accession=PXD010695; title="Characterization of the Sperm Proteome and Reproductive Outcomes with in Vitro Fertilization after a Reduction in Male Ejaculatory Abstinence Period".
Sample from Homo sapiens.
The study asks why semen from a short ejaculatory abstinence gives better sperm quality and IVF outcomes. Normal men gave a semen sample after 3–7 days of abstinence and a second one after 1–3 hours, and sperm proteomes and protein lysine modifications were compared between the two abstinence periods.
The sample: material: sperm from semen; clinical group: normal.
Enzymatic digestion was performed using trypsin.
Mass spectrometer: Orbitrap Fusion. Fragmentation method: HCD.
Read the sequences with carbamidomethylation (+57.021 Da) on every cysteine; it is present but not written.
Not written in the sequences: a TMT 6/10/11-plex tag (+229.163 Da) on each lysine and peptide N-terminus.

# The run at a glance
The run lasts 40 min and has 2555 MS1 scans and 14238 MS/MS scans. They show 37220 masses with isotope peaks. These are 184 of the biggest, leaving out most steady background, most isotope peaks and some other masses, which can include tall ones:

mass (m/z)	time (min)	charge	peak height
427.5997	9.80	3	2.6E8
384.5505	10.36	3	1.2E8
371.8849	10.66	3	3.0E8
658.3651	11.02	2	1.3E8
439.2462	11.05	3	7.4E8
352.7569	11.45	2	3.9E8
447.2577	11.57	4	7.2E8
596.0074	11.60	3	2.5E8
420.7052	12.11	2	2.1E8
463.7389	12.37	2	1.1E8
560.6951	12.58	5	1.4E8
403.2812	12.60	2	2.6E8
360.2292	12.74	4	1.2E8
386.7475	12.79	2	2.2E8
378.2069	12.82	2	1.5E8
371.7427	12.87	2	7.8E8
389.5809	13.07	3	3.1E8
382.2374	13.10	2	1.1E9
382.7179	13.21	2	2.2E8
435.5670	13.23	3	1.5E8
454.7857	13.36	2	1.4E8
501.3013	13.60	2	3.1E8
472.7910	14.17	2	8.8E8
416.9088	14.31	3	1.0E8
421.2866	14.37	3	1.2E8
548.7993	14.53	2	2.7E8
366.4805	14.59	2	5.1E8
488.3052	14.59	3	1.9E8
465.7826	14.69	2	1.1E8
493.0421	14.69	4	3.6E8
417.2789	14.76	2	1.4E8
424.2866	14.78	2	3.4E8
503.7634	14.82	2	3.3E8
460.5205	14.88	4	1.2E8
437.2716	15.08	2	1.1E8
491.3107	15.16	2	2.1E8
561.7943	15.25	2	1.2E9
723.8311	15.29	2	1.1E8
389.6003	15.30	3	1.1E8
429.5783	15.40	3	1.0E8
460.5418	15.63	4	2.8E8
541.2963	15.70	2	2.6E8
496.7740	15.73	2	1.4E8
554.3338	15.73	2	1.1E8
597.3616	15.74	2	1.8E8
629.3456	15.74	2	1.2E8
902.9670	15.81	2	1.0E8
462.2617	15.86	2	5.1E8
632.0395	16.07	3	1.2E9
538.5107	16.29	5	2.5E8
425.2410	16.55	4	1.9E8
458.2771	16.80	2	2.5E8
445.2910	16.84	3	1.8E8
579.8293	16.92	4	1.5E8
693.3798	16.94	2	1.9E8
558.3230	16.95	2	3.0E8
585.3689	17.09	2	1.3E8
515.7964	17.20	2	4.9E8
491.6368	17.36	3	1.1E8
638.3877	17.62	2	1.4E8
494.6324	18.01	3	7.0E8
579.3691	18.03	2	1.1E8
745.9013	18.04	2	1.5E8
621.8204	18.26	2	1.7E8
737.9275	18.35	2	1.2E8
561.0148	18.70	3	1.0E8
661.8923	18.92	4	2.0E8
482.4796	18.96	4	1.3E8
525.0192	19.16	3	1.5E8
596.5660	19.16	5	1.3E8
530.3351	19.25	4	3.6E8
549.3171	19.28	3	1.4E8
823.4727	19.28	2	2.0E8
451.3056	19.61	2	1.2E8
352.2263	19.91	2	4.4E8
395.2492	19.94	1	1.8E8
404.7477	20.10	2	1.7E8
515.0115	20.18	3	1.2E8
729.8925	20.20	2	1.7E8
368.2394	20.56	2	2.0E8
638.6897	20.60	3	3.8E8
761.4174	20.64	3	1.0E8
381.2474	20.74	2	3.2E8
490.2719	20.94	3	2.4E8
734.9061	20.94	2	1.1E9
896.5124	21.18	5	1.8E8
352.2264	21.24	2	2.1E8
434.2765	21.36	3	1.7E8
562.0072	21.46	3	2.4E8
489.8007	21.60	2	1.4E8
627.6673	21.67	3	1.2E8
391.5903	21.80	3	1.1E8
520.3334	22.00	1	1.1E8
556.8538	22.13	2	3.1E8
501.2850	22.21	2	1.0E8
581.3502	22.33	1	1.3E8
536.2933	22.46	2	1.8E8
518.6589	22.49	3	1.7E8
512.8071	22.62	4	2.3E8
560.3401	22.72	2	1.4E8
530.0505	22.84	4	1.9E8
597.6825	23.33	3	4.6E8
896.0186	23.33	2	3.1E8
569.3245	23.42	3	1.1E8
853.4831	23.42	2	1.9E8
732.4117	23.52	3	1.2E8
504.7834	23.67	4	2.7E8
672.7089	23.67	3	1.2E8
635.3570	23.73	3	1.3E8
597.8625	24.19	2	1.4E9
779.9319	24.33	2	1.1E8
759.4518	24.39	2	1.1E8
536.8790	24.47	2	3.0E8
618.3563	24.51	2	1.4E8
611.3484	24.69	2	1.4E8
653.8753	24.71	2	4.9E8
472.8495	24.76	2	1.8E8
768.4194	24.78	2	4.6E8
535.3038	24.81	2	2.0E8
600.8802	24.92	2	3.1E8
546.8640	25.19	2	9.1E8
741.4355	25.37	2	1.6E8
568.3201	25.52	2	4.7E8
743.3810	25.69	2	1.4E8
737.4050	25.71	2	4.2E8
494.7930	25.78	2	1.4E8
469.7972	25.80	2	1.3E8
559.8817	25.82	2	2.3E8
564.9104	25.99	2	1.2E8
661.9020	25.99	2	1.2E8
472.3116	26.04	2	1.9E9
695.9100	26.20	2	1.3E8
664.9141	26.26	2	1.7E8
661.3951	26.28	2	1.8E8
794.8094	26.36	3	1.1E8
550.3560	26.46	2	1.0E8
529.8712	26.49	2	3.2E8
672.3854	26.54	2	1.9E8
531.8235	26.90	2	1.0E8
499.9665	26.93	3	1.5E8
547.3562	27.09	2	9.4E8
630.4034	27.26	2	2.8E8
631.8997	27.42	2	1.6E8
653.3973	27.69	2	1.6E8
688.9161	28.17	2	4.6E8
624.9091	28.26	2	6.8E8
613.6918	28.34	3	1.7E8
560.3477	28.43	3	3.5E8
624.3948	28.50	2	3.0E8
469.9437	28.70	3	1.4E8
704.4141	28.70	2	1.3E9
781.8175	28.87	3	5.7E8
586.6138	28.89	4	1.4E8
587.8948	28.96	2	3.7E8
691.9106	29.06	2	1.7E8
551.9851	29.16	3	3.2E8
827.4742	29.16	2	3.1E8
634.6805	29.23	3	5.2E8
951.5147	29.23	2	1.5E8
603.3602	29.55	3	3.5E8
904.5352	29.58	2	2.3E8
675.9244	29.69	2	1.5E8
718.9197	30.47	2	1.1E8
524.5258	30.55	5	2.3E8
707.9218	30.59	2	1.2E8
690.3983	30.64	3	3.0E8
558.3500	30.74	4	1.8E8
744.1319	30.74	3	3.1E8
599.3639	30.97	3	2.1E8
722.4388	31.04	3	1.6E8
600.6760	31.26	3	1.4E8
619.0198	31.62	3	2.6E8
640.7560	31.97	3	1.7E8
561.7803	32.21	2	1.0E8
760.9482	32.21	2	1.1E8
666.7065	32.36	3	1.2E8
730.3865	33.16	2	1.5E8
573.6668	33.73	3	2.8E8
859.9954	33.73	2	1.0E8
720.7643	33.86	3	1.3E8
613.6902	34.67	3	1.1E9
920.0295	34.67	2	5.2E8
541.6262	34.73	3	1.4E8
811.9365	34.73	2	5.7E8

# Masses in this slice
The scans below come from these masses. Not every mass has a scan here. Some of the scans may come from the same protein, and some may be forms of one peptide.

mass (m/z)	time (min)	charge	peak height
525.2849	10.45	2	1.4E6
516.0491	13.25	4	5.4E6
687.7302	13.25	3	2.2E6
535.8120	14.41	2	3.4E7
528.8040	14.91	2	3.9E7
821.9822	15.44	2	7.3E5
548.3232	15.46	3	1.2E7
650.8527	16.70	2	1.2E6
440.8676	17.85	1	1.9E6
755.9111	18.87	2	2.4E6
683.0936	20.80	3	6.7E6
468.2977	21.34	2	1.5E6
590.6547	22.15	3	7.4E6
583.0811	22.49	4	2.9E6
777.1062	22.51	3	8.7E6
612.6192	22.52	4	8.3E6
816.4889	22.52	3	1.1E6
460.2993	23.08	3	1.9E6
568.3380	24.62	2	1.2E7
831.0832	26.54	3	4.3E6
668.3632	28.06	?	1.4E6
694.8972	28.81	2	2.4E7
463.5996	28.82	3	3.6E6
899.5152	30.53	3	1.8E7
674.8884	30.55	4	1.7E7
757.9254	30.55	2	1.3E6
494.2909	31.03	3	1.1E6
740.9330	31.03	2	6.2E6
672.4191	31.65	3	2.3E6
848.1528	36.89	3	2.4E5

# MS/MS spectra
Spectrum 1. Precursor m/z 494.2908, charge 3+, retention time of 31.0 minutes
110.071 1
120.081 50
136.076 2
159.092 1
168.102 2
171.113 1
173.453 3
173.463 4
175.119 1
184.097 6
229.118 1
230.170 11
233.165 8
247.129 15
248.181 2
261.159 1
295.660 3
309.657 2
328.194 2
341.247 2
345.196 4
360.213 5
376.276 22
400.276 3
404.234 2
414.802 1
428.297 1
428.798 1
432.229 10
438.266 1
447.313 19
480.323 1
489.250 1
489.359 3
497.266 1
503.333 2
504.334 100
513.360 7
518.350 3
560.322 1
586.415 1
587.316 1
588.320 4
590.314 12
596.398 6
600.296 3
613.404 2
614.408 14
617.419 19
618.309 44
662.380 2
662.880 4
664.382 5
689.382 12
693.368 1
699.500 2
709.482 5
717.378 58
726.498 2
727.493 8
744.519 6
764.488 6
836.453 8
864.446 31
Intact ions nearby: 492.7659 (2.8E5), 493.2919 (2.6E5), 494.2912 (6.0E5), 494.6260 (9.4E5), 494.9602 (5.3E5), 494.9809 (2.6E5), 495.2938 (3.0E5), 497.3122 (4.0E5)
Putative IDs:
1. DSWVFIGAK (confidence 0.99)
Source protein: Protein FAM3D (FAM3D, Q96BQ1)
Fragment matches: 120.081 Imm-F, 159.092 Imm-W, 171.113 internal-IG, 230.170 whole tag, 233.165 internal-FI-28, 261.159 internal-FI, 345.196 b1, 376.276 y1, 404.234 a2, 432.229 b2, 447.313 y2, 504.334 y3, 560.322 y8-17^2+, 590.314 a3, 600.296 b3-18, 617.419 y4, 618.309 b3, 689.382 a4, 717.378 b4, 764.488 y5, 836.453 a5, 864.446 b5

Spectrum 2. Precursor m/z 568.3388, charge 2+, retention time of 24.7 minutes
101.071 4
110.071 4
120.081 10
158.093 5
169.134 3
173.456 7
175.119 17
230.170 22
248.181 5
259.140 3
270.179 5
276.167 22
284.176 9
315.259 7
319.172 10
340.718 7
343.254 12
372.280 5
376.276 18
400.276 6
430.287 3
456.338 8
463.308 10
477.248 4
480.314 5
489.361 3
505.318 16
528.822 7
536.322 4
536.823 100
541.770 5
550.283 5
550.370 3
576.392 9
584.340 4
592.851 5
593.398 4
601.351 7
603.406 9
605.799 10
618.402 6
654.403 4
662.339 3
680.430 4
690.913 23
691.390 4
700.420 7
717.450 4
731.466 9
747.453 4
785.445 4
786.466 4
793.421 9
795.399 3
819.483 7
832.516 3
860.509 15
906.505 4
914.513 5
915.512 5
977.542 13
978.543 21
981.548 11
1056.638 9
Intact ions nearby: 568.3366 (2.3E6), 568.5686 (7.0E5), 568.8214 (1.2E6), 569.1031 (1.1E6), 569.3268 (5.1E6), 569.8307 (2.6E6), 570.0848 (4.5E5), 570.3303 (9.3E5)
Putative IDs:
1. ILFQETR (confidence 0.99)
Source protein: Serine/threonine-protein kinase TAO3 (TAOK3, Q9H2K8)
Fragment matches: 101.071 Imm-Q, 120.081 Imm-F, 158.093 y1-17, 175.119 y1, 230.170 whole tag, 259.140 y2-17, 276.167 y2, 315.259 a1, 343.254 b1, 456.338 b2, 603.406 b3, 731.466 b4, 793.421 y6, 832.516 a5, 860.509 b5

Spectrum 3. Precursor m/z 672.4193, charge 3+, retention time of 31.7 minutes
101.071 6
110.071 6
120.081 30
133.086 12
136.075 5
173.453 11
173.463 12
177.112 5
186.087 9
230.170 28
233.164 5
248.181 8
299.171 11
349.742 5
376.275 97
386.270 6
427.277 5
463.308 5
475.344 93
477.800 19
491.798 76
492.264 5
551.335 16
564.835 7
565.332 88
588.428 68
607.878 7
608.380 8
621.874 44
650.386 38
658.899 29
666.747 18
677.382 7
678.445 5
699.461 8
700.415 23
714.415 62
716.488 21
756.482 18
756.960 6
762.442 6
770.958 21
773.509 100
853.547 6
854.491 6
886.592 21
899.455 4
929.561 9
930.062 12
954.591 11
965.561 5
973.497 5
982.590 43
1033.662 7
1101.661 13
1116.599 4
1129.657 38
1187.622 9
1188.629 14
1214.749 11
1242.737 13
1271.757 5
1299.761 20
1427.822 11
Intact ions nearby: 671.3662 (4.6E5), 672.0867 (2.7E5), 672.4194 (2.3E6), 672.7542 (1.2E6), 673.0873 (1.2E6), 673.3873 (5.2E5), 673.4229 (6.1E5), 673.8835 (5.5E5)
Putative IDs:
1. RPLVASEFLGQLVK (confidence 0.99)
Source protein: IQ and AAA domain-containing protein 1-like (IQCA1L, A6NCM1)
Fragment matches: 101.071 Imm-Q, 120.081 Imm-F, 186.087 internal-GQ, 230.170 whole tag, 299.171 internal-LGQ, 376.275 y1, 386.270 b1, 427.277 b6^2+, 475.344 y2, 491.798 b7^2+, 565.332 b8^2+, 588.428 y3, 621.874 b9^2+, 650.386 b10^2+, 666.747 prec-17^3+, 678.445 b4-17, 699.461 y4-17, 714.415 b11^2+, 716.488 y4, 756.482 y5-17, 762.442 b12-17^2+, 770.958 b12^2+, 773.509 y5, 853.547 b6, 886.592 y6, 954.591 a7, 965.561 b7-17, 982.590 b7, 1033.662 y7, 1101.661 a8, 1129.657 b8, 1214.749 a9, 1242.737 b9, 1299.761 b10, 1427.822 b11

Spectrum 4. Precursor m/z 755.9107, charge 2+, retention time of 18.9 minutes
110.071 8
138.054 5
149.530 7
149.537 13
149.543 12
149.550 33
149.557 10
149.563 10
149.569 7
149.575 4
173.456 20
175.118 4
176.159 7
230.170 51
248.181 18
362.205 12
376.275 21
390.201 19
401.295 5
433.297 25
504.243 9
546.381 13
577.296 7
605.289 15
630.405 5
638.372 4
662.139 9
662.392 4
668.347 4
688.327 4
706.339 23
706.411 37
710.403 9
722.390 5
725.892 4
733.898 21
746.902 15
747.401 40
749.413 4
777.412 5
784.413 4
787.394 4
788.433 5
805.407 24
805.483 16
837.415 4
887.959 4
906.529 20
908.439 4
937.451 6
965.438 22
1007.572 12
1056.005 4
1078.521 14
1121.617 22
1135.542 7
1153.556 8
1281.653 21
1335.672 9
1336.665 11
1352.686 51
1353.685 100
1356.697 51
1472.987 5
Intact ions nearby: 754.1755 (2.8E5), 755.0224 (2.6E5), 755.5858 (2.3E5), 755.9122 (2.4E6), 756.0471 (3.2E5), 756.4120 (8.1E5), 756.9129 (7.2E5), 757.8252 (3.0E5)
Putative IDs:
1. CNTTVCLGK (confidence 0.99)
Source protein: N-terminal kinase-like protein (SCYL1, Q96KG9)
Fragment matches: 230.170 whole tag, 362.205 a1, 376.275 y1, 390.201 b1, 433.297 y2, 504.243 b2, 546.381 y3, 577.296 a3, 605.289 b3, 688.327 b4-18, 706.339 b4, 706.411 y4, 746.902 prec-18^2+, 747.401 prec-17^2+, 777.412 a5, 787.394 b5-18, 805.407 b5, 805.483 y5, 906.529 y6, 965.438 b6, 1007.572 y7, 1078.521 b7, 1121.617 y8, 1135.542 b8

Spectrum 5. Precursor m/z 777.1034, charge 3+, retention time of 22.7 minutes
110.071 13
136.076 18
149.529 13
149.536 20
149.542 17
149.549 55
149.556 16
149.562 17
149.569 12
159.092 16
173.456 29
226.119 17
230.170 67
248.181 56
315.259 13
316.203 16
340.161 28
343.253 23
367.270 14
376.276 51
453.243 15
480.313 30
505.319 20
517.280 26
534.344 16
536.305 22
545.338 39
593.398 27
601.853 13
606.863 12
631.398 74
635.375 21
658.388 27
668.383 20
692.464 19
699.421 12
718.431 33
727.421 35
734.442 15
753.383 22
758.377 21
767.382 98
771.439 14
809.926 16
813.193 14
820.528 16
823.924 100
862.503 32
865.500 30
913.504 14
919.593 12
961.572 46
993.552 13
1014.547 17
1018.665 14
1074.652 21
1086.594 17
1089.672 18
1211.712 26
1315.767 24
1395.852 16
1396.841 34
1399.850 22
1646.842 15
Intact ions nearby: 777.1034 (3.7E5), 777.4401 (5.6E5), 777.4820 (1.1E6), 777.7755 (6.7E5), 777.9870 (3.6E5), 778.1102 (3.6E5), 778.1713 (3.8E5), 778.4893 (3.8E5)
Putative IDs:
1. GTEPLWTPEPGSDKK (confidence 0.98)
Source protein: Testis-specific serine/threonine-protein kinase 1 (TSSK1B, Q9BXA7)
Fragment matches: 159.092 Imm-W, 230.170 whole tag, 367.270 y2^2+, 376.276 y1, 517.280 b3, 545.338 y6^2+, 658.388 y8^2+, 699.421 a5, 727.421 b5, 771.439 prec-17^3+, 913.504 b6, 1014.547 b7, 1089.672 y6, 1315.767 y8
Likely co-fragmented peptide: LHIVQVVCK/2 at m/z 777.48, with 480.313 b2, 536.305 y2, 593.398 b3, 635.375 y3, 692.464 b4, 734.442 y4, 820.528 b5, 862.503 y5, 919.593 b6, 961.572 y6, 1018.665 b7, 1074.652 y7, 1211.712 y8

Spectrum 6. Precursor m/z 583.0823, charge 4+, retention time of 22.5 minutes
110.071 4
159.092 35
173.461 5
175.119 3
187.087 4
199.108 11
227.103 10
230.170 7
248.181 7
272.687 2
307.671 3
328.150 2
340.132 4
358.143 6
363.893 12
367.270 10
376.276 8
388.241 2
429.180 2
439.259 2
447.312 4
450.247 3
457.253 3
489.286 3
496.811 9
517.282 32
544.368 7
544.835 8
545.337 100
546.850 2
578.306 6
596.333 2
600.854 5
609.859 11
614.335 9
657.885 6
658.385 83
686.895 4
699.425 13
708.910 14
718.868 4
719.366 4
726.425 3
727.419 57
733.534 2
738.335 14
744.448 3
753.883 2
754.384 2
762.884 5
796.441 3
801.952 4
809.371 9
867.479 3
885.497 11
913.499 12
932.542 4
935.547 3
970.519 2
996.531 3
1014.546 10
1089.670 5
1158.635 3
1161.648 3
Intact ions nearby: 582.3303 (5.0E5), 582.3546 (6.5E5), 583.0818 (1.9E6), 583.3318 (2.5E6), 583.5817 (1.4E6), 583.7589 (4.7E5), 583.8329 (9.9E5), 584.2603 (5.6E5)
The same neutral mass as scan 5, at another charge and at about the same time. Shared peaks include that scan's b5, b6, b7, y1, y2^2+, y6, y6^2+ and y8^2+.
Putative IDs:
1. GTEPLWTPEPGSDKK (confidence 0.99)
Source protein: Testis-specific serine/threonine-protein kinase 1 (TSSK1B, Q9BXA7)
Fragment matches: 159.092 Imm-W, 199.108 internal-TP, 227.103 internal-EP, 230.170 whole tag, 328.150 internal-TEP, 363.893 y6^3+, 367.270 y2^2+, 376.276 y1, 388.241 b2, 439.259 y8^3+, 489.286 a3, 496.811 y5^2+, 517.282 b3, 545.337 y6^2+, 600.854 y7-18^2+, 609.859 y7^2+, 614.335 b4, 658.385 y8^2+, 699.425 a5, 708.910 y9^2+, 727.419 b5, 733.534 y2, 801.952 y10^2+, 913.499 b6, 996.531 b7-18, 1014.546 b7, 1089.670 y6

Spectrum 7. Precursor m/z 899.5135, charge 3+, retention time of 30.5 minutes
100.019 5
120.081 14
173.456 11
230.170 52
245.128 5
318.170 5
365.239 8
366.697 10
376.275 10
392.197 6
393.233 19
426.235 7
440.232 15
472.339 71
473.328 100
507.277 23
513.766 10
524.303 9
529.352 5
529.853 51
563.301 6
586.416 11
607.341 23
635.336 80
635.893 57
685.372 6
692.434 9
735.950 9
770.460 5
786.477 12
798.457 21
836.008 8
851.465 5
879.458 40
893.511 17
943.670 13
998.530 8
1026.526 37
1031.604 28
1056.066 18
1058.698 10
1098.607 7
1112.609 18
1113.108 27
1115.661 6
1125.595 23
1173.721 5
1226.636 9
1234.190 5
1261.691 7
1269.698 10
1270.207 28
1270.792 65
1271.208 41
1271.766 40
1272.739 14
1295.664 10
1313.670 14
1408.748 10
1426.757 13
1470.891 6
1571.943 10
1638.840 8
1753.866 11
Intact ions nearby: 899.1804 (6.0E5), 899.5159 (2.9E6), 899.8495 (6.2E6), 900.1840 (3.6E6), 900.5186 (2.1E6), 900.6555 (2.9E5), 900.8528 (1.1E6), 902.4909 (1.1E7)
Putative IDs:
1. YNQPFFVTSLPDDKIPK (confidence 0.99)
Source protein: Tripeptidyl-peptidase 2 (TPP2, P29144)
Fragment matches: 120.081 Imm-F, 230.170 whole tag, 245.128 internal-PF, 365.239 a1, 376.275 y1, 392.197 internal-PFF, 393.233 b1, 472.339 y4^2+, 473.328 y2, 507.277 b2, 529.853 y5^2+, 586.416 y3, 607.341 a3, 635.336 b3, 635.893 y7^2+, 685.372 internal-PDDK, 692.434 y8^2+, 735.950 y9^2+, 786.477 y10^2+, 798.457 internal-PDDKI, 836.008 y11^2+, 851.465 a5, 879.458 b5, 893.511 prec-18^3+, 943.670 y4, 998.530 a6, 1026.526 b6, 1031.604 y14^2+, 1056.066 b14^2+, 1058.698 y5, 1112.609 b15^2+, 1113.108 b15^2+ isotope, 1125.595 b7, 1173.721 y6, 1226.636 b8, 1295.664 b9-18, 1313.670 b9, 1408.748 b10-18, 1426.757 b10, 1470.891 y9, 1571.943 y10, 1638.840 b12, 1753.866 b13

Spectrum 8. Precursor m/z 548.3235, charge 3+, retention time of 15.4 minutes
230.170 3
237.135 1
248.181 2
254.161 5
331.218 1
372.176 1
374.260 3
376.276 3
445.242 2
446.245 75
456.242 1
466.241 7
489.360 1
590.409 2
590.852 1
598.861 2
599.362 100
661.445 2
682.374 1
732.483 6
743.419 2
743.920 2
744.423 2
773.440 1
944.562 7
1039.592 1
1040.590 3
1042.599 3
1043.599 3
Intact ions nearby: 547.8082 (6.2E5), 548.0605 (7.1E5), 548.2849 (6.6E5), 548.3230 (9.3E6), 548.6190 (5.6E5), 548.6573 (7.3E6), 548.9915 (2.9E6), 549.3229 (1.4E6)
Putative IDs:
1. TDPRPDAATIK (confidence 0.99)
Source protein: Tripeptidyl-peptidase 2 (TPP2, P29144)
Fragment matches: 230.170 whole tag, 254.161 internal-PR, 331.218 b1, 376.276 y1, 446.245 b2, 456.242 b6^2+, 466.241 internal-DPRP, 489.360 y2, 590.409 y3, 590.852 y9-17^2+, 599.362 y9^2+, 661.445 y4, 682.374 b4-17, 732.483 y5, 944.562 y7

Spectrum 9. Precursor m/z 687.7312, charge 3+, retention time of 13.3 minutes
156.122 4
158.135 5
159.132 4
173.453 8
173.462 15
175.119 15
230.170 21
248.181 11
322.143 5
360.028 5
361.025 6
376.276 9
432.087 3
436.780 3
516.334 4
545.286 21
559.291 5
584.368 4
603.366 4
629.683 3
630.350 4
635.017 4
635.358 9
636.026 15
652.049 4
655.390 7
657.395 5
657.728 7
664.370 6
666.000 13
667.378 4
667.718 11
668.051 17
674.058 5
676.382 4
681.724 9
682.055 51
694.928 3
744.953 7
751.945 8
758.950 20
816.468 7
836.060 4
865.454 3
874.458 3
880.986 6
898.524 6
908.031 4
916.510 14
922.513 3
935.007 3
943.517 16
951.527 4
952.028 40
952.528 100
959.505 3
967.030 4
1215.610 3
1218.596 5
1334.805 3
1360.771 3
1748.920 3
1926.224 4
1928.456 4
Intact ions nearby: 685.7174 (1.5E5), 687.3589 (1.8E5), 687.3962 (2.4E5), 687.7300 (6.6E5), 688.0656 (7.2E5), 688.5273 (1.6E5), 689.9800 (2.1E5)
Putative IDs:
1. AEENKKEPLCR (confidence 0.99)
Source protein: Ubiquitin domain-containing protein UBFD1 (UBFD1, O14562)
Fragment matches: 175.119 y1, 230.170 whole tag, 545.286 y4, 559.291 b3, 681.724 prec-18^3+, 682.055 prec-17^3+, 694.928 y7^2+, 751.945 y8^2+, 758.950 b7^2+, 816.468 y9^2+, 880.986 y10^2+

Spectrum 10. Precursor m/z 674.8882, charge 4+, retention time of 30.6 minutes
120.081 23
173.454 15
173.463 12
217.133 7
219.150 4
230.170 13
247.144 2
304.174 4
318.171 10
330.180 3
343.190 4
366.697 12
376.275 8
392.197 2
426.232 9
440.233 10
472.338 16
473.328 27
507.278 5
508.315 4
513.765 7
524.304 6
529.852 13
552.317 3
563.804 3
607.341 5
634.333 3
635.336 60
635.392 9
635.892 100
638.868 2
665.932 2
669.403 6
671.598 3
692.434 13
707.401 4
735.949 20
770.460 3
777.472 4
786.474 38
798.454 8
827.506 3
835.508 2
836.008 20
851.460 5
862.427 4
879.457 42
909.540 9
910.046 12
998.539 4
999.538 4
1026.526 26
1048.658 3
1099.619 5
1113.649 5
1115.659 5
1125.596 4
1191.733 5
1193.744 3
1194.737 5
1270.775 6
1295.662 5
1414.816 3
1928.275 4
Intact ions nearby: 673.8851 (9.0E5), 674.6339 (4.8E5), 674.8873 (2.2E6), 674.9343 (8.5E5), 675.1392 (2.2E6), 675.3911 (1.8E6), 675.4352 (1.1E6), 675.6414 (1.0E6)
The same neutral mass as scan 7, at another charge and at about the same time. Shared peaks include scan 7's y2, y4^2+, y5^2+, y7^2+, y8^2+, y9^2+, y10^2+ and y11^2+.
Putative IDs:
1. YNQPFFVTSLPDDKIPK (confidence 0.99)
Source protein: Tripeptidyl-peptidase 2 (TPP2, P29144)
Fragment matches: 120.081 Imm-F, 219.150 internal-FV-28, 230.170 whole tag, 247.144 internal-FV, 376.275 y1, 392.197 internal-PFF, 472.338 y4^2+, 473.328 y2, 507.278 b2, 529.852 y5^2+, 607.341 a3, 635.336 b3, 635.892 y7^2+, 692.434 y8^2+, 735.949 y9^2+, 777.472 y10-18^2+, 786.474 y10^2+, 798.454 internal-PDDKI, 836.008 y11^2+, 851.460 a5, 862.427 b5-17, 879.457 b5, 909.540 y12^2+, 910.046 y12^2+ isotope, 1026.526 b6, 1125.596 b7, 1270.775 y7, 1295.662 b9-18

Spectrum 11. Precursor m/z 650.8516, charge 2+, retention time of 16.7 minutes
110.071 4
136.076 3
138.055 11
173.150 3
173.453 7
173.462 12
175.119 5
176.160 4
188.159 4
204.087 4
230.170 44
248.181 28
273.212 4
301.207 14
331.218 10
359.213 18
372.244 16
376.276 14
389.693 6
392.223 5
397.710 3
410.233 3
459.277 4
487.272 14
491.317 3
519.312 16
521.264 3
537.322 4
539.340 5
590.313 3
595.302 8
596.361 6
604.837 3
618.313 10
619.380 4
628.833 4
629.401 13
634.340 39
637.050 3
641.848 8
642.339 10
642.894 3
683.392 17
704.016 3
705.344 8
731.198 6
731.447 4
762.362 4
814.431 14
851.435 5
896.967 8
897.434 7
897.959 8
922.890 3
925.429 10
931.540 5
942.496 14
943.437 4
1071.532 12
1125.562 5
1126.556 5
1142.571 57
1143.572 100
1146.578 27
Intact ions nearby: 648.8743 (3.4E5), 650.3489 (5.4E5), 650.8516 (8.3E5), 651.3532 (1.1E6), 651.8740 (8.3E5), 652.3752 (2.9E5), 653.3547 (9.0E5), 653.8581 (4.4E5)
Putative IDs:
1. EQMSGYK (confidence 0.99)
Source protein: Serine/threonine-protein kinase TAO3 (TAOK3, Q9H2K8) (or a close relative)
Fragment matches: 136.076 Imm-Y, 230.170 whole tag, 331.218 a1, 359.213 b1, 376.276 y1, 459.277 a2, 487.272 b2, 539.340 y2, 590.313 a3, 596.361 y3, 618.313 b3, 641.848 prec-18^2+, 642.339 prec-17^2+, 683.392 y4, 705.344 b4, 762.362 b5, 814.431 y5, 897.434 a6, 925.429 b6, 942.496 y6

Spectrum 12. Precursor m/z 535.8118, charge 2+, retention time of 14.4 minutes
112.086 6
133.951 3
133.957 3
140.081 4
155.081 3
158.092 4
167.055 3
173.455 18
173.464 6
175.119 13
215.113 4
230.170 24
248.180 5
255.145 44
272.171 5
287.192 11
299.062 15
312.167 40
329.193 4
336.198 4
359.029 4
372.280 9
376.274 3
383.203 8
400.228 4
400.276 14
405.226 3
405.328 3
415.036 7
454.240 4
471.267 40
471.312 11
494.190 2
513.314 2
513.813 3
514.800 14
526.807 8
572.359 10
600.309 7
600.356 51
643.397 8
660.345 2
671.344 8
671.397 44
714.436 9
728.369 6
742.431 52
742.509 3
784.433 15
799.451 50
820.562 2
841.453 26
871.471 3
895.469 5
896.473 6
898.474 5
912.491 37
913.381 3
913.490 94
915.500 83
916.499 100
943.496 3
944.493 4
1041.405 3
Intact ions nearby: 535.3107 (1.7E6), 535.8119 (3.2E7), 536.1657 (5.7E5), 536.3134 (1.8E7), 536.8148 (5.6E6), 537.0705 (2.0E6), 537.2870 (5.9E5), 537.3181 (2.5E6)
Putative IDs:
1. GLAEAAGPR (confidence 0.99)
Source protein: Membrane protein FAM174A (FAM174A, Q8TBP5)
Fragment matches: 112.086 Imm-R-17, 155.081 internal-GP, 158.092 y1-17, 175.119 y1, 230.170 whole tag, 255.145 y2-17, 272.171 y2, 287.192 b1, 312.167 y3-17, 329.193 y3, 372.280 a2, 383.203 y4-17, 400.228 y4, 400.276 b2, 454.240 y5-17, 471.267 y5, 471.312 b3, 526.807 prec-18^2+, 572.359 a4, 600.309 y6, 600.356 b4, 643.397 a5, 671.344 y7, 671.397 b5, 714.436 a6, 742.431 b6, 784.433 y8, 799.451 b7

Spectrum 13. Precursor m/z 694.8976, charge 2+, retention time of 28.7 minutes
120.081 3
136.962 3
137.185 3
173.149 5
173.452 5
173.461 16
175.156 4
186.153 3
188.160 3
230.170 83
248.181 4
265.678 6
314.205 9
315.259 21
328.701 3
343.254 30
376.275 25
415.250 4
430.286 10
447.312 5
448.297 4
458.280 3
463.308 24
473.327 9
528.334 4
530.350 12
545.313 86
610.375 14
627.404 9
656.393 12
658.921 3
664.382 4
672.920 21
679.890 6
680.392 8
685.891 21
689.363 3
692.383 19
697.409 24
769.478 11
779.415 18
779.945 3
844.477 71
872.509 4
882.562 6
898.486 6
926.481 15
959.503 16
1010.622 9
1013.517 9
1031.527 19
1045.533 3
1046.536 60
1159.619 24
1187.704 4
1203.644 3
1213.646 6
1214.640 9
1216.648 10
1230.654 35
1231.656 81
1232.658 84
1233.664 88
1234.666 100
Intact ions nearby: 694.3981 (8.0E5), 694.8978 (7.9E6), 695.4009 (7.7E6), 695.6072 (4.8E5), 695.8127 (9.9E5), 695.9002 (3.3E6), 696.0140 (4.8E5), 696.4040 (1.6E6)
Putative IDs:
1. LSDFSFSK (confidence 0.99)
Source protein: Testis-specific serine/threonine-protein kinase 1 (TSSK1B, Q9BXA7)
Fragment matches: 120.081 Imm-F, 230.170 whole tag, 315.259 a1, 343.254 b1, 376.275 y1, 430.286 b2, 463.308 y2, 545.313 b3, 610.375 y3, 664.382 a4, 685.891 prec-18^2+, 692.383 b4, 697.409 y4, 779.415 b5, 844.477 y5, 898.486 a6, 926.481 b6, 959.503 y6, 1013.517 b7, 1046.536 y7

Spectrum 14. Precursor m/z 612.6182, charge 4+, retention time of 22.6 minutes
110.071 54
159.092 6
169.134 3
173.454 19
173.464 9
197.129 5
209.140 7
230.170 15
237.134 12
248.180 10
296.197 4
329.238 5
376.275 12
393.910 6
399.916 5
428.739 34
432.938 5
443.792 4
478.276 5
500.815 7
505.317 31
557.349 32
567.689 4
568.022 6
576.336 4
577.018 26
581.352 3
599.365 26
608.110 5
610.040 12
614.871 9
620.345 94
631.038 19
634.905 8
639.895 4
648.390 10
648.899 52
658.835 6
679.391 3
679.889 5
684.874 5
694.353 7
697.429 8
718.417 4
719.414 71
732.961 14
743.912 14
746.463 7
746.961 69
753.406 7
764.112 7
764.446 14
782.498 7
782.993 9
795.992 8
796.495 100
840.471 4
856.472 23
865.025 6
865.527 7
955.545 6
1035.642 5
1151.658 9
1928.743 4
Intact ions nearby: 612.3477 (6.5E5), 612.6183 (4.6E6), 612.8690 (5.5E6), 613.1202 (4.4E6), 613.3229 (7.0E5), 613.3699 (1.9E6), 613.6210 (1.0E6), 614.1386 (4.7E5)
Putative IDs:
1. VLDGPEKVPVVHVDEK (confidence 0.99)
Source protein: Nuclear pore membrane glycoprotein 210 (NUP210, Q8TEM1)
Fragment matches: 110.071 Imm-H, 169.134 internal-VP-28, 197.129 internal-VP, 209.140 internal-VH-28, 230.170 whole tag, 237.134 internal-VH, 296.197 internal-VPV, 329.238 b1, 376.275 y1, 428.739 y5^2+, 478.276 y6^2+, 505.317 y2, 557.349 b3, 576.336 y8^2+, 577.018 b12^3+, 599.365 b7^2+, 608.110 prec-18^4+, 610.040 b13^3+, 620.345 y3, 631.038 y13^3+, 639.895 b8-18^2+, 648.390 b14^3+, 648.899 b8^2+, 697.429 b9^2+, 719.414 y4, 746.961 b10^2+, 795.992 y10-17^2+, 796.495 b11^2+, 840.471 b6, 856.472 y5, 865.025 b12^2+, 865.527 b12^2+ isotope, 955.545 y6, 1151.658 y8

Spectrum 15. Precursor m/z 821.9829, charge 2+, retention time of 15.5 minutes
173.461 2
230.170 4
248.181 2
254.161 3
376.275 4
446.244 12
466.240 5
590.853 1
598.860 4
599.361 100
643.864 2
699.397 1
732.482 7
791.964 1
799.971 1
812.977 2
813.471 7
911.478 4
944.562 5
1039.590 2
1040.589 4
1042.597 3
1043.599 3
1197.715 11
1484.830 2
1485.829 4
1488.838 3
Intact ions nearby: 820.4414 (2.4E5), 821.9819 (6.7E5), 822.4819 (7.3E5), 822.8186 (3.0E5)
The same neutral mass as scan 8, at another charge and at about the same time. Recurring here: that scan's b2, y1, y5, y7 and y9^2+.
Putative IDs:
1. TDPRPDAATIK (confidence 0.90)
Source protein: Tripeptidyl-peptidase 2 (TPP2, P29144)
Fragment matches: 230.170 whole tag, 254.161 internal-PR, 376.275 y1, 446.244 b2, 466.240 internal-DPRP, 590.853 y9-17^2+, 599.361 y9^2+, 699.397 b4, 732.482 y5, 812.977 prec-18^2+, 813.471 prec-17^2+, 911.478 b6, 944.562 y7, 1197.715 y9

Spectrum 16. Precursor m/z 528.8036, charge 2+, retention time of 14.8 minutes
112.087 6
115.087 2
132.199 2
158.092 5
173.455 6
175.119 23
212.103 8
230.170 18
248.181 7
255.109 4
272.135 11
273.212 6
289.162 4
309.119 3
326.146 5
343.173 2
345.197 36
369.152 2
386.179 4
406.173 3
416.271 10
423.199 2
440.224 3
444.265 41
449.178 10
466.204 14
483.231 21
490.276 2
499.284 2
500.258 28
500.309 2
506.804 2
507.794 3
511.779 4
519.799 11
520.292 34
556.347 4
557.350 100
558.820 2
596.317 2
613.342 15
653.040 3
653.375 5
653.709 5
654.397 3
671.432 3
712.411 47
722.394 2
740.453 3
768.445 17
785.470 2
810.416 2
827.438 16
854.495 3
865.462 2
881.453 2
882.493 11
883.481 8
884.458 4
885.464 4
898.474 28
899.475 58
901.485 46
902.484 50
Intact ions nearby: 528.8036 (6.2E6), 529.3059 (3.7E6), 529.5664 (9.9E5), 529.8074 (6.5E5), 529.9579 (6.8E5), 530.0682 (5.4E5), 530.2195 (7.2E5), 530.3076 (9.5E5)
Putative IDs:
1. DVLPNNR (confidence 0.99)
Source protein: Tripeptidyl-peptidase 2 (TPP2, P29144)
Fragment matches: 112.087 Imm-R-17, 158.092 y1-17, 175.119 y1, 212.103 internal-PN, 230.170 whole tag, 272.135 y2-17, 289.162 y2, 326.146 internal-PNN, 345.197 b1, 386.179 y3-17, 416.271 a2, 444.265 b2, 483.231 y4-17, 500.258 y4, 519.799 prec-18^2+, 520.292 prec-17^2+, 557.350 b3, 596.317 y5-17, 613.342 y5, 654.397 b4, 712.411 y6, 740.453 a5, 768.445 b5, 854.495 a6, 865.462 b6-17, 882.493 b6

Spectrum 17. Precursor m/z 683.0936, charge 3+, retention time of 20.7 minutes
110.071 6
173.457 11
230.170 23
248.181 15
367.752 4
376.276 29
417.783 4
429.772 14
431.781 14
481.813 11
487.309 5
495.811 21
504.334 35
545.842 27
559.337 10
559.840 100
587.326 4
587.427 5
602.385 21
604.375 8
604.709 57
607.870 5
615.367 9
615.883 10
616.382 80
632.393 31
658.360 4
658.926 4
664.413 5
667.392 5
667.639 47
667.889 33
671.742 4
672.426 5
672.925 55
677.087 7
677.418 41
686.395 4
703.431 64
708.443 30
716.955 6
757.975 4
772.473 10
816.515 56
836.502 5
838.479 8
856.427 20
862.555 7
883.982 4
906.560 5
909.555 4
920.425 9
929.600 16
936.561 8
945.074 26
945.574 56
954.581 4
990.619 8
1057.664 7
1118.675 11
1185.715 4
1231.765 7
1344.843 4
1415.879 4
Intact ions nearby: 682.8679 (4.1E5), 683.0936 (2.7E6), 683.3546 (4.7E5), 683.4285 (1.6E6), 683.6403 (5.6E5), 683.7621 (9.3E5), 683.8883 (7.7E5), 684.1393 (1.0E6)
Putative IDs:
1. KFQQQILAQQK (confidence 0.99)
Source protein: Serine/threonine-protein kinase TAO3 (TAOK3, Q9H2K8)
Fragment matches: 230.170 whole tag, 367.752 b2^2+, 376.276 y1, 431.781 b3^2+, 487.309 y2-17, 495.811 b4^2+, 504.334 y2, 559.840 b5^2+, 587.427 b1, 607.870 b6-17^2+, 615.367 y3-17, 616.382 b6^2+, 632.393 y3, 664.413 b7-17^2+, 672.925 b7^2+, 677.087 prec-18^3+, 677.418 prec-17^3+, 703.431 y4, 708.443 b8^2+, 772.473 b9^2+, 816.515 y5, 836.502 b10^2+, 862.555 b3, 929.600 y6, 990.619 b4, 1057.664 y7, 1118.675 b5, 1185.715 y8, 1231.765 b6, 1344.843 b7, 1415.879 b8

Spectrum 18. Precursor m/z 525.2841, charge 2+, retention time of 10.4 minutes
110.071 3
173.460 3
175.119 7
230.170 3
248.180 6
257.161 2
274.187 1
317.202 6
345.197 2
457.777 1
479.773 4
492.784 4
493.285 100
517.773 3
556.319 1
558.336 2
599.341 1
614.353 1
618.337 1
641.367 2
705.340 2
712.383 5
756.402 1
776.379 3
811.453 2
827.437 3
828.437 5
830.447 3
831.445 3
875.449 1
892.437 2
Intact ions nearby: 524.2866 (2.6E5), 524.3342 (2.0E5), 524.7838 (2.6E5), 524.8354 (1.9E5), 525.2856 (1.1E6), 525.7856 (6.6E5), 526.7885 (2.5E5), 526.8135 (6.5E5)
Putative IDs:
1. DM(+15.99)AAAAVR (confidence 0.90)
Source protein: RNA 3'-terminal phosphate cyclase (RTCA, O00442)
Fragment matches: 175.119 y1, 230.170 whole tag, 257.161 y2-17, 274.187 y2, 317.202 a1, 345.197 b1, 493.285 prec-64^2+, 558.336 y6, 641.367 y7-64, 705.340 b5, 712.383 b6-64, 776.379 b6, 811.453 b7-64, 875.449 b7

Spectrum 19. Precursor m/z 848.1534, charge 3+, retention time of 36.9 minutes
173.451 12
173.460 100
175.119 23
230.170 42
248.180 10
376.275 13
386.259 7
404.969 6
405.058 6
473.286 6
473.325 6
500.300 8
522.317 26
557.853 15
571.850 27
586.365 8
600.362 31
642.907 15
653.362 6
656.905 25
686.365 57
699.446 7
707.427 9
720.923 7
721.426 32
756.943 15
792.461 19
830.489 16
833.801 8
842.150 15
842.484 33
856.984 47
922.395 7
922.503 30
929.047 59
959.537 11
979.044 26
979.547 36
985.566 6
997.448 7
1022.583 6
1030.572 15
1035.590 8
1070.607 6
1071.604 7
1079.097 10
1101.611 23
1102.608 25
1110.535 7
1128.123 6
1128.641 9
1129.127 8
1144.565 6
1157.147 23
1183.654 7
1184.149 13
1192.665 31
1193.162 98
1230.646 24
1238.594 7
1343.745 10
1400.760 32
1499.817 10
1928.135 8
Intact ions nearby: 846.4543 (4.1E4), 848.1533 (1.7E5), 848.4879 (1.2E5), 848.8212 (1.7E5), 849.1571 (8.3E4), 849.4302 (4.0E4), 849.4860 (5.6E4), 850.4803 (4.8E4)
Putative IDs:
1. GVNADKVGIEAAEMLLANLR (confidence 0.99)
Source protein: RNA 3'-terminal phosphate cyclase (RTCA, O00442)
Fragment matches: 175.119 y1, 230.170 whole tag, 386.259 b2, 473.286 y4, 500.300 b3, 522.317 b6^2+, 571.850 b7^2+, 586.365 y5, 600.362 b8^2+, 656.905 b9^2+, 686.365 b5, 699.446 y6, 721.426 b10^2+, 756.943 b11^2+, 792.461 b12^2+, 830.489 y7, 842.150 prec-18^3+, 842.484 prec-17^3+, 856.984 b13^2+, 922.503 b14^2+, 929.047 y15^2+, 959.537 y8, 979.044 b15^2+, 979.547 b15^2+ isotope, 1030.572 y9, 1035.590 b16^2+, 1079.097 y18^2+, 1101.611 y10, 1102.608 y10 isotope, 1128.123 b18^2+, 1128.641 y19^2+, 1230.646 y11, 1343.745 y12, 1400.760 y13, 1499.817 y14

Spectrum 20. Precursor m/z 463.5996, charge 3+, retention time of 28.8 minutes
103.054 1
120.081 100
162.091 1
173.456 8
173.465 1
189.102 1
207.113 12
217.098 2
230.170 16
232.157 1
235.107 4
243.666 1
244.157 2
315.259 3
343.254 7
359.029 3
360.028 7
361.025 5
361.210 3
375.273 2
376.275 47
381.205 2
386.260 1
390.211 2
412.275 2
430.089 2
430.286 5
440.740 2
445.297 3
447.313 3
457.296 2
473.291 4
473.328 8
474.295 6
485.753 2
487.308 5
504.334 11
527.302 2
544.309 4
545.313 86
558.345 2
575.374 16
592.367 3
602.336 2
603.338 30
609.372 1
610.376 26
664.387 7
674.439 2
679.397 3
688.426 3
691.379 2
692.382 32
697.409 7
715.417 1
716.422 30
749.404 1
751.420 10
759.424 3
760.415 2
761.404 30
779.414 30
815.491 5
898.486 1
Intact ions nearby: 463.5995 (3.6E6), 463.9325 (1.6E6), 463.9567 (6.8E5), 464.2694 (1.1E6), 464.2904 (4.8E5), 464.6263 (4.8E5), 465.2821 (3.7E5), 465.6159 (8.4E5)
The same neutral mass as scan 13, at another charge and at about the same time. Recurring here: that scan's b1, b2, b3, b4, b5, y1, y3 and y4.
Putative IDs:
1. LSDFSFSK (confidence 0.99)
Source protein: Testis-specific serine/threonine-protein kinase 1 (TSSK1B, Q9BXA7)
Fragment matches: 120.081 Imm-F, 207.113 internal-FS-28, 217.098 internal-FS-18, 230.170 whole tag, 232.157 y2^2+, 235.107 internal-FS, 315.259 a1, 343.254 b1, 376.275 y1, 412.275 b2-18, 430.286 b2, 445.297 y2-18, 527.302 b3-18, 545.313 b3, 592.367 y3-18, 610.376 y3, 664.387 a4, 679.397 y4-18, 692.382 b4, 697.409 y4, 751.420 a5, 761.404 b5-18, 779.414 b5

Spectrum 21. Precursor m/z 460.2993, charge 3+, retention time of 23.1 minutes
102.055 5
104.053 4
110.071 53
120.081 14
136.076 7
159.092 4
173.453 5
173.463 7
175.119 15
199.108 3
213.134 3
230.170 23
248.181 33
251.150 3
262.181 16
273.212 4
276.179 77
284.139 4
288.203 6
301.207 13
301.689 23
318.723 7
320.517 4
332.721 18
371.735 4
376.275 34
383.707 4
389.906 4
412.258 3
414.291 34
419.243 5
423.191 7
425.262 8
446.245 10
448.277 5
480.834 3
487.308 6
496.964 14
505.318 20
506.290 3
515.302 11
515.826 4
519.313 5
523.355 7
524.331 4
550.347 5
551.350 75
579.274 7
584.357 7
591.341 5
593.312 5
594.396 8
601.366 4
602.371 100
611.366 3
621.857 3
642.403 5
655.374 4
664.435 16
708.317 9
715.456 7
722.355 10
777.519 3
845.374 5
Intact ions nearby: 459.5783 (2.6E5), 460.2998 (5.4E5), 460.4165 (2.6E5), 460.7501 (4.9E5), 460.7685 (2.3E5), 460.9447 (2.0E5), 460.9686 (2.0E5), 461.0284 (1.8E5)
Putative IDs:
1. ALHLLPEK (confidence 0.99)
Source protein: Proline-rich protein 30 (PRR30, Q53SZ7)
Fragment matches: 102.055 Imm-E, 110.071 Imm-H, 230.170 whole tag, 251.150 internal-LH, 273.212 a1, 276.179 b3^2+, 301.207 b1, 301.689 y3^2+, 332.721 b4^2+, 376.275 y1, 414.291 b2, 487.308 y2-18, 505.318 y2, 523.355 a3, 551.350 b3, 584.357 y3-18, 602.371 y3, 664.435 b4, 715.456 y4, 777.519 b5
Likely co-fragmented peptide: TDFEMVHLR/3 at m/z 459.58, with 175.119 y1, 288.203 y2, 425.262 y3, 446.245 b2, 524.331 y4, 593.312 b3, 655.374 y5, 722.355 b4

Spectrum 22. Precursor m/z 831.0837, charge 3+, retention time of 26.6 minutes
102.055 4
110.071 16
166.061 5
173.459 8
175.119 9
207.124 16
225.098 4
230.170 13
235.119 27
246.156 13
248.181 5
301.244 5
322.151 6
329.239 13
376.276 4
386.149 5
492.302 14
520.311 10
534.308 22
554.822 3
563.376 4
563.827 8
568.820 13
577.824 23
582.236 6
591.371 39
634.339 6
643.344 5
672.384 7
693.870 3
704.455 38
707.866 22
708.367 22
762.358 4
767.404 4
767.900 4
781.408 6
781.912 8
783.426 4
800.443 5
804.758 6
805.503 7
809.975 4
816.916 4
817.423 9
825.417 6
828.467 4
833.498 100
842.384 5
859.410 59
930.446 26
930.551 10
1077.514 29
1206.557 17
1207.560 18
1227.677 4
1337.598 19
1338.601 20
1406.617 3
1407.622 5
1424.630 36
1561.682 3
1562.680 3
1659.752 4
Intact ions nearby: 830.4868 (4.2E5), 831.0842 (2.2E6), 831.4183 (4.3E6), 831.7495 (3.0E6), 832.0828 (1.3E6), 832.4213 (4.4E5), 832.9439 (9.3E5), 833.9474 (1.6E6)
Putative IDs:
1. VYVIEPHSMEFAPCQVEAR (confidence 0.99)
Source protein: Nuclear pore membrane glycoprotein 210 (NUP210, Q8TEM1)
Fragment matches: 102.055 Imm-E, 110.071 Imm-H, 175.119 y1, 207.124 internal-PH-28, 225.098 internal-HS, 230.170 whole tag, 235.119 internal-PH, 246.156 y2, 301.244 a1, 322.151 internal-PHS, 329.239 b1, 386.149 internal-PCQ, 492.302 b2, 534.308 b7^2+, 563.376 a3, 568.820 b8-18^2+, 577.824 b8^2+, 582.236 internal-PHSME, 591.371 b3, 634.339 b9-18^2+, 643.344 b9^2+, 704.455 b4, 707.866 b10^2+, 708.367 b10^2+ isotope, 762.358 y6, 781.408 b11^2+, 781.912 b11^2+ isotope, 805.503 a5, 816.916 b12^2+, 833.498 b5, 842.384 y7-17, 859.410 y7, 930.446 y8, 930.551 b6, 1077.514 y9, 1206.557 y10, 1207.560 y10 isotope, 1337.598 y11, 1338.601 y11 isotope, 1406.617 y12-18, 1407.622 y12-18 isotope, 1424.630 y12, 1561.682 y13, 1562.680 y13 isotope

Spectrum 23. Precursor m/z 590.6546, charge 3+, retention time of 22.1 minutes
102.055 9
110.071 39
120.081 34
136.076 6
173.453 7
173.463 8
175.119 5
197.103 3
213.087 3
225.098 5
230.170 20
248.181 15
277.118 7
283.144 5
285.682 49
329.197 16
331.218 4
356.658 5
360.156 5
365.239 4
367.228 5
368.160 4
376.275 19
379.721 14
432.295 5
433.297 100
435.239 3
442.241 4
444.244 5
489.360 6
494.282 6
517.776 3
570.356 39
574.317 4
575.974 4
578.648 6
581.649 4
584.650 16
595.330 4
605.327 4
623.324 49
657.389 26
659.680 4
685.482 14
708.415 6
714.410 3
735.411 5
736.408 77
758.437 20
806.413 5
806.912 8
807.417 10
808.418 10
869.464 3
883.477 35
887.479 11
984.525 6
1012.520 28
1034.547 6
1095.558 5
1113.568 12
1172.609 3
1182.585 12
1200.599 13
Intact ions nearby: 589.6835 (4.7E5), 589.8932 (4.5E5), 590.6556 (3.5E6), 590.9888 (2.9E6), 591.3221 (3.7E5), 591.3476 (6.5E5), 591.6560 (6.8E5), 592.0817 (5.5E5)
Putative IDs:
1. TYEIFETSHGK (confidence 0.99)
Source protein: Testis-specific serine/threonine-protein kinase 1 (TSSK1B, Q9BXA7)
Fragment matches: 102.055 Imm-E, 110.071 Imm-H, 120.081 Imm-F, 136.076 Imm-Y, 197.103 internal-SH-28, 225.098 internal-SH, 230.170 whole tag, 277.118 internal-FE, 285.682 y3^2+, 329.197 y4^2+, 331.218 b1, 376.275 y1, 379.721 y5^2+, 433.297 y2, 435.239 y6-18^2+, 444.244 y6^2+, 494.282 b2, 517.776 y7^2+, 570.356 y3, 574.317 y8^2+, 584.650 prec-18^3+, 595.330 a3, 623.324 b3, 657.389 y4, 708.415 a4, 736.408 b4, 758.437 y5, 869.464 y6-18, 883.477 b5, 887.479 y6, 984.525 a6, 1012.520 b6, 1034.547 y7, 1095.558 b7-18, 1113.568 b7, 1172.609 a8, 1182.585 b8-18, 1200.599 b8

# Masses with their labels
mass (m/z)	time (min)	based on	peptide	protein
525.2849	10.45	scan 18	DM(+15.99)AAAAVR	RTCA
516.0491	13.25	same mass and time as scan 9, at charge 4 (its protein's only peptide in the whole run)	AEENKKEPLCR	UBFD1 (rests on one peptide)
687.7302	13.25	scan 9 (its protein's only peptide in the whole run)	AEENKKEPLCR	UBFD1 (rests on one peptide)
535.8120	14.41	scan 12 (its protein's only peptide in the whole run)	GLAEAAGPR	FAM174A (rests on one peptide)
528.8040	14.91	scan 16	DVLPNNR	TPP2
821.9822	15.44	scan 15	TDPRPDAATIK	TPP2
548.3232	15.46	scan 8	TDPRPDAATIK	TPP2
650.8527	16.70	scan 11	EQMSGYK	TAOK3 (or a close relative)
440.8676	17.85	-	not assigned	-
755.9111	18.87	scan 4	CNTTVCLGK	SCYL1
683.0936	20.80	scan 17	KFQQQILAQQK	TAOK3
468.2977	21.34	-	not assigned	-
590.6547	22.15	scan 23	TYEIFETSHGK	TSSK1B
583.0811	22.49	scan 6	GTEPLWTPEPGSDKK	TSSK1B
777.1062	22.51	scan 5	GTEPLWTPEPGSDKK	TSSK1B
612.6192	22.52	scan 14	VLDGPEKVPVVHVDEK	NUP210
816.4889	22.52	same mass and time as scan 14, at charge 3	VLDGPEKVPVVHVDEK	NUP210
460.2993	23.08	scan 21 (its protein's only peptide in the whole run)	ALHLLPEK	PRR30 (rests on one peptide)
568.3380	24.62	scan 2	ILFQETR	TAOK3
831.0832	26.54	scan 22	VYVIEPHSMEFAPCQVEAR	NUP210
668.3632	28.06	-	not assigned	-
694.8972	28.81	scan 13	LSDFSFSK	TSSK1B
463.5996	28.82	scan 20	LSDFSFSK	TSSK1B
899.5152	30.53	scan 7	YNQPFFVTSLPDDKIPK	TPP2
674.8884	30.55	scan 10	YNQPFFVTSLPDDKIPK	TPP2
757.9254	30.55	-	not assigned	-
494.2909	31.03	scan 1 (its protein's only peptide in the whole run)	DSWVFIGAK	FAM3D (rests on one peptide)
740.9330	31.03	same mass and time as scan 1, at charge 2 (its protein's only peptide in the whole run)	DSWVFIGAK	FAM3D (rests on one peptide)
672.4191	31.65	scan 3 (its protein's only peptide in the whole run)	RPLVASEFLGQLVK	IQCA1L (rests on one peptide)
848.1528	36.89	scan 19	GVNADKVGIEAAEMLLANLR	RTCA

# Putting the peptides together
- Scans 2, 11 and 17: 3 peptides of Serine/threonine-protein kinase TAO3 (TAOK3, Q9H2K8). These scans cover residues 311-317, 459-465 and 532-542 of its 898 residues. 1 of the peptides could also come from a close relative.
- Scans 5, 6, 13, 20 and 23: 3 peptides of Testis-specific serine/threonine-protein kinase 1 (TSSK1B, Q9BXA7). These scans cover residues 75-85, 152-159 and 293-307 of its 367 residues.
- Scans 7, 8, 10, 15 and 16: 3 peptides of Tripeptidyl-peptidase 2 (TPP2, P29144). These scans cover residues 811-817, 945-961 and 1100-1110 of its 1249 residues.
- Scans 14 and 22: 2 peptides of Nuclear pore membrane glycoprotein 210 (NUP210, Q8TEM1). These scans cover residues 530-548 and 1322-1337 of its 1887 residues.
- Scans 18 and 19: 2 peptides of RNA 3'-terminal phosphate cyclase (RTCA, O00442). These scans cover residues 209-216 and 267-286 of its 366 residues.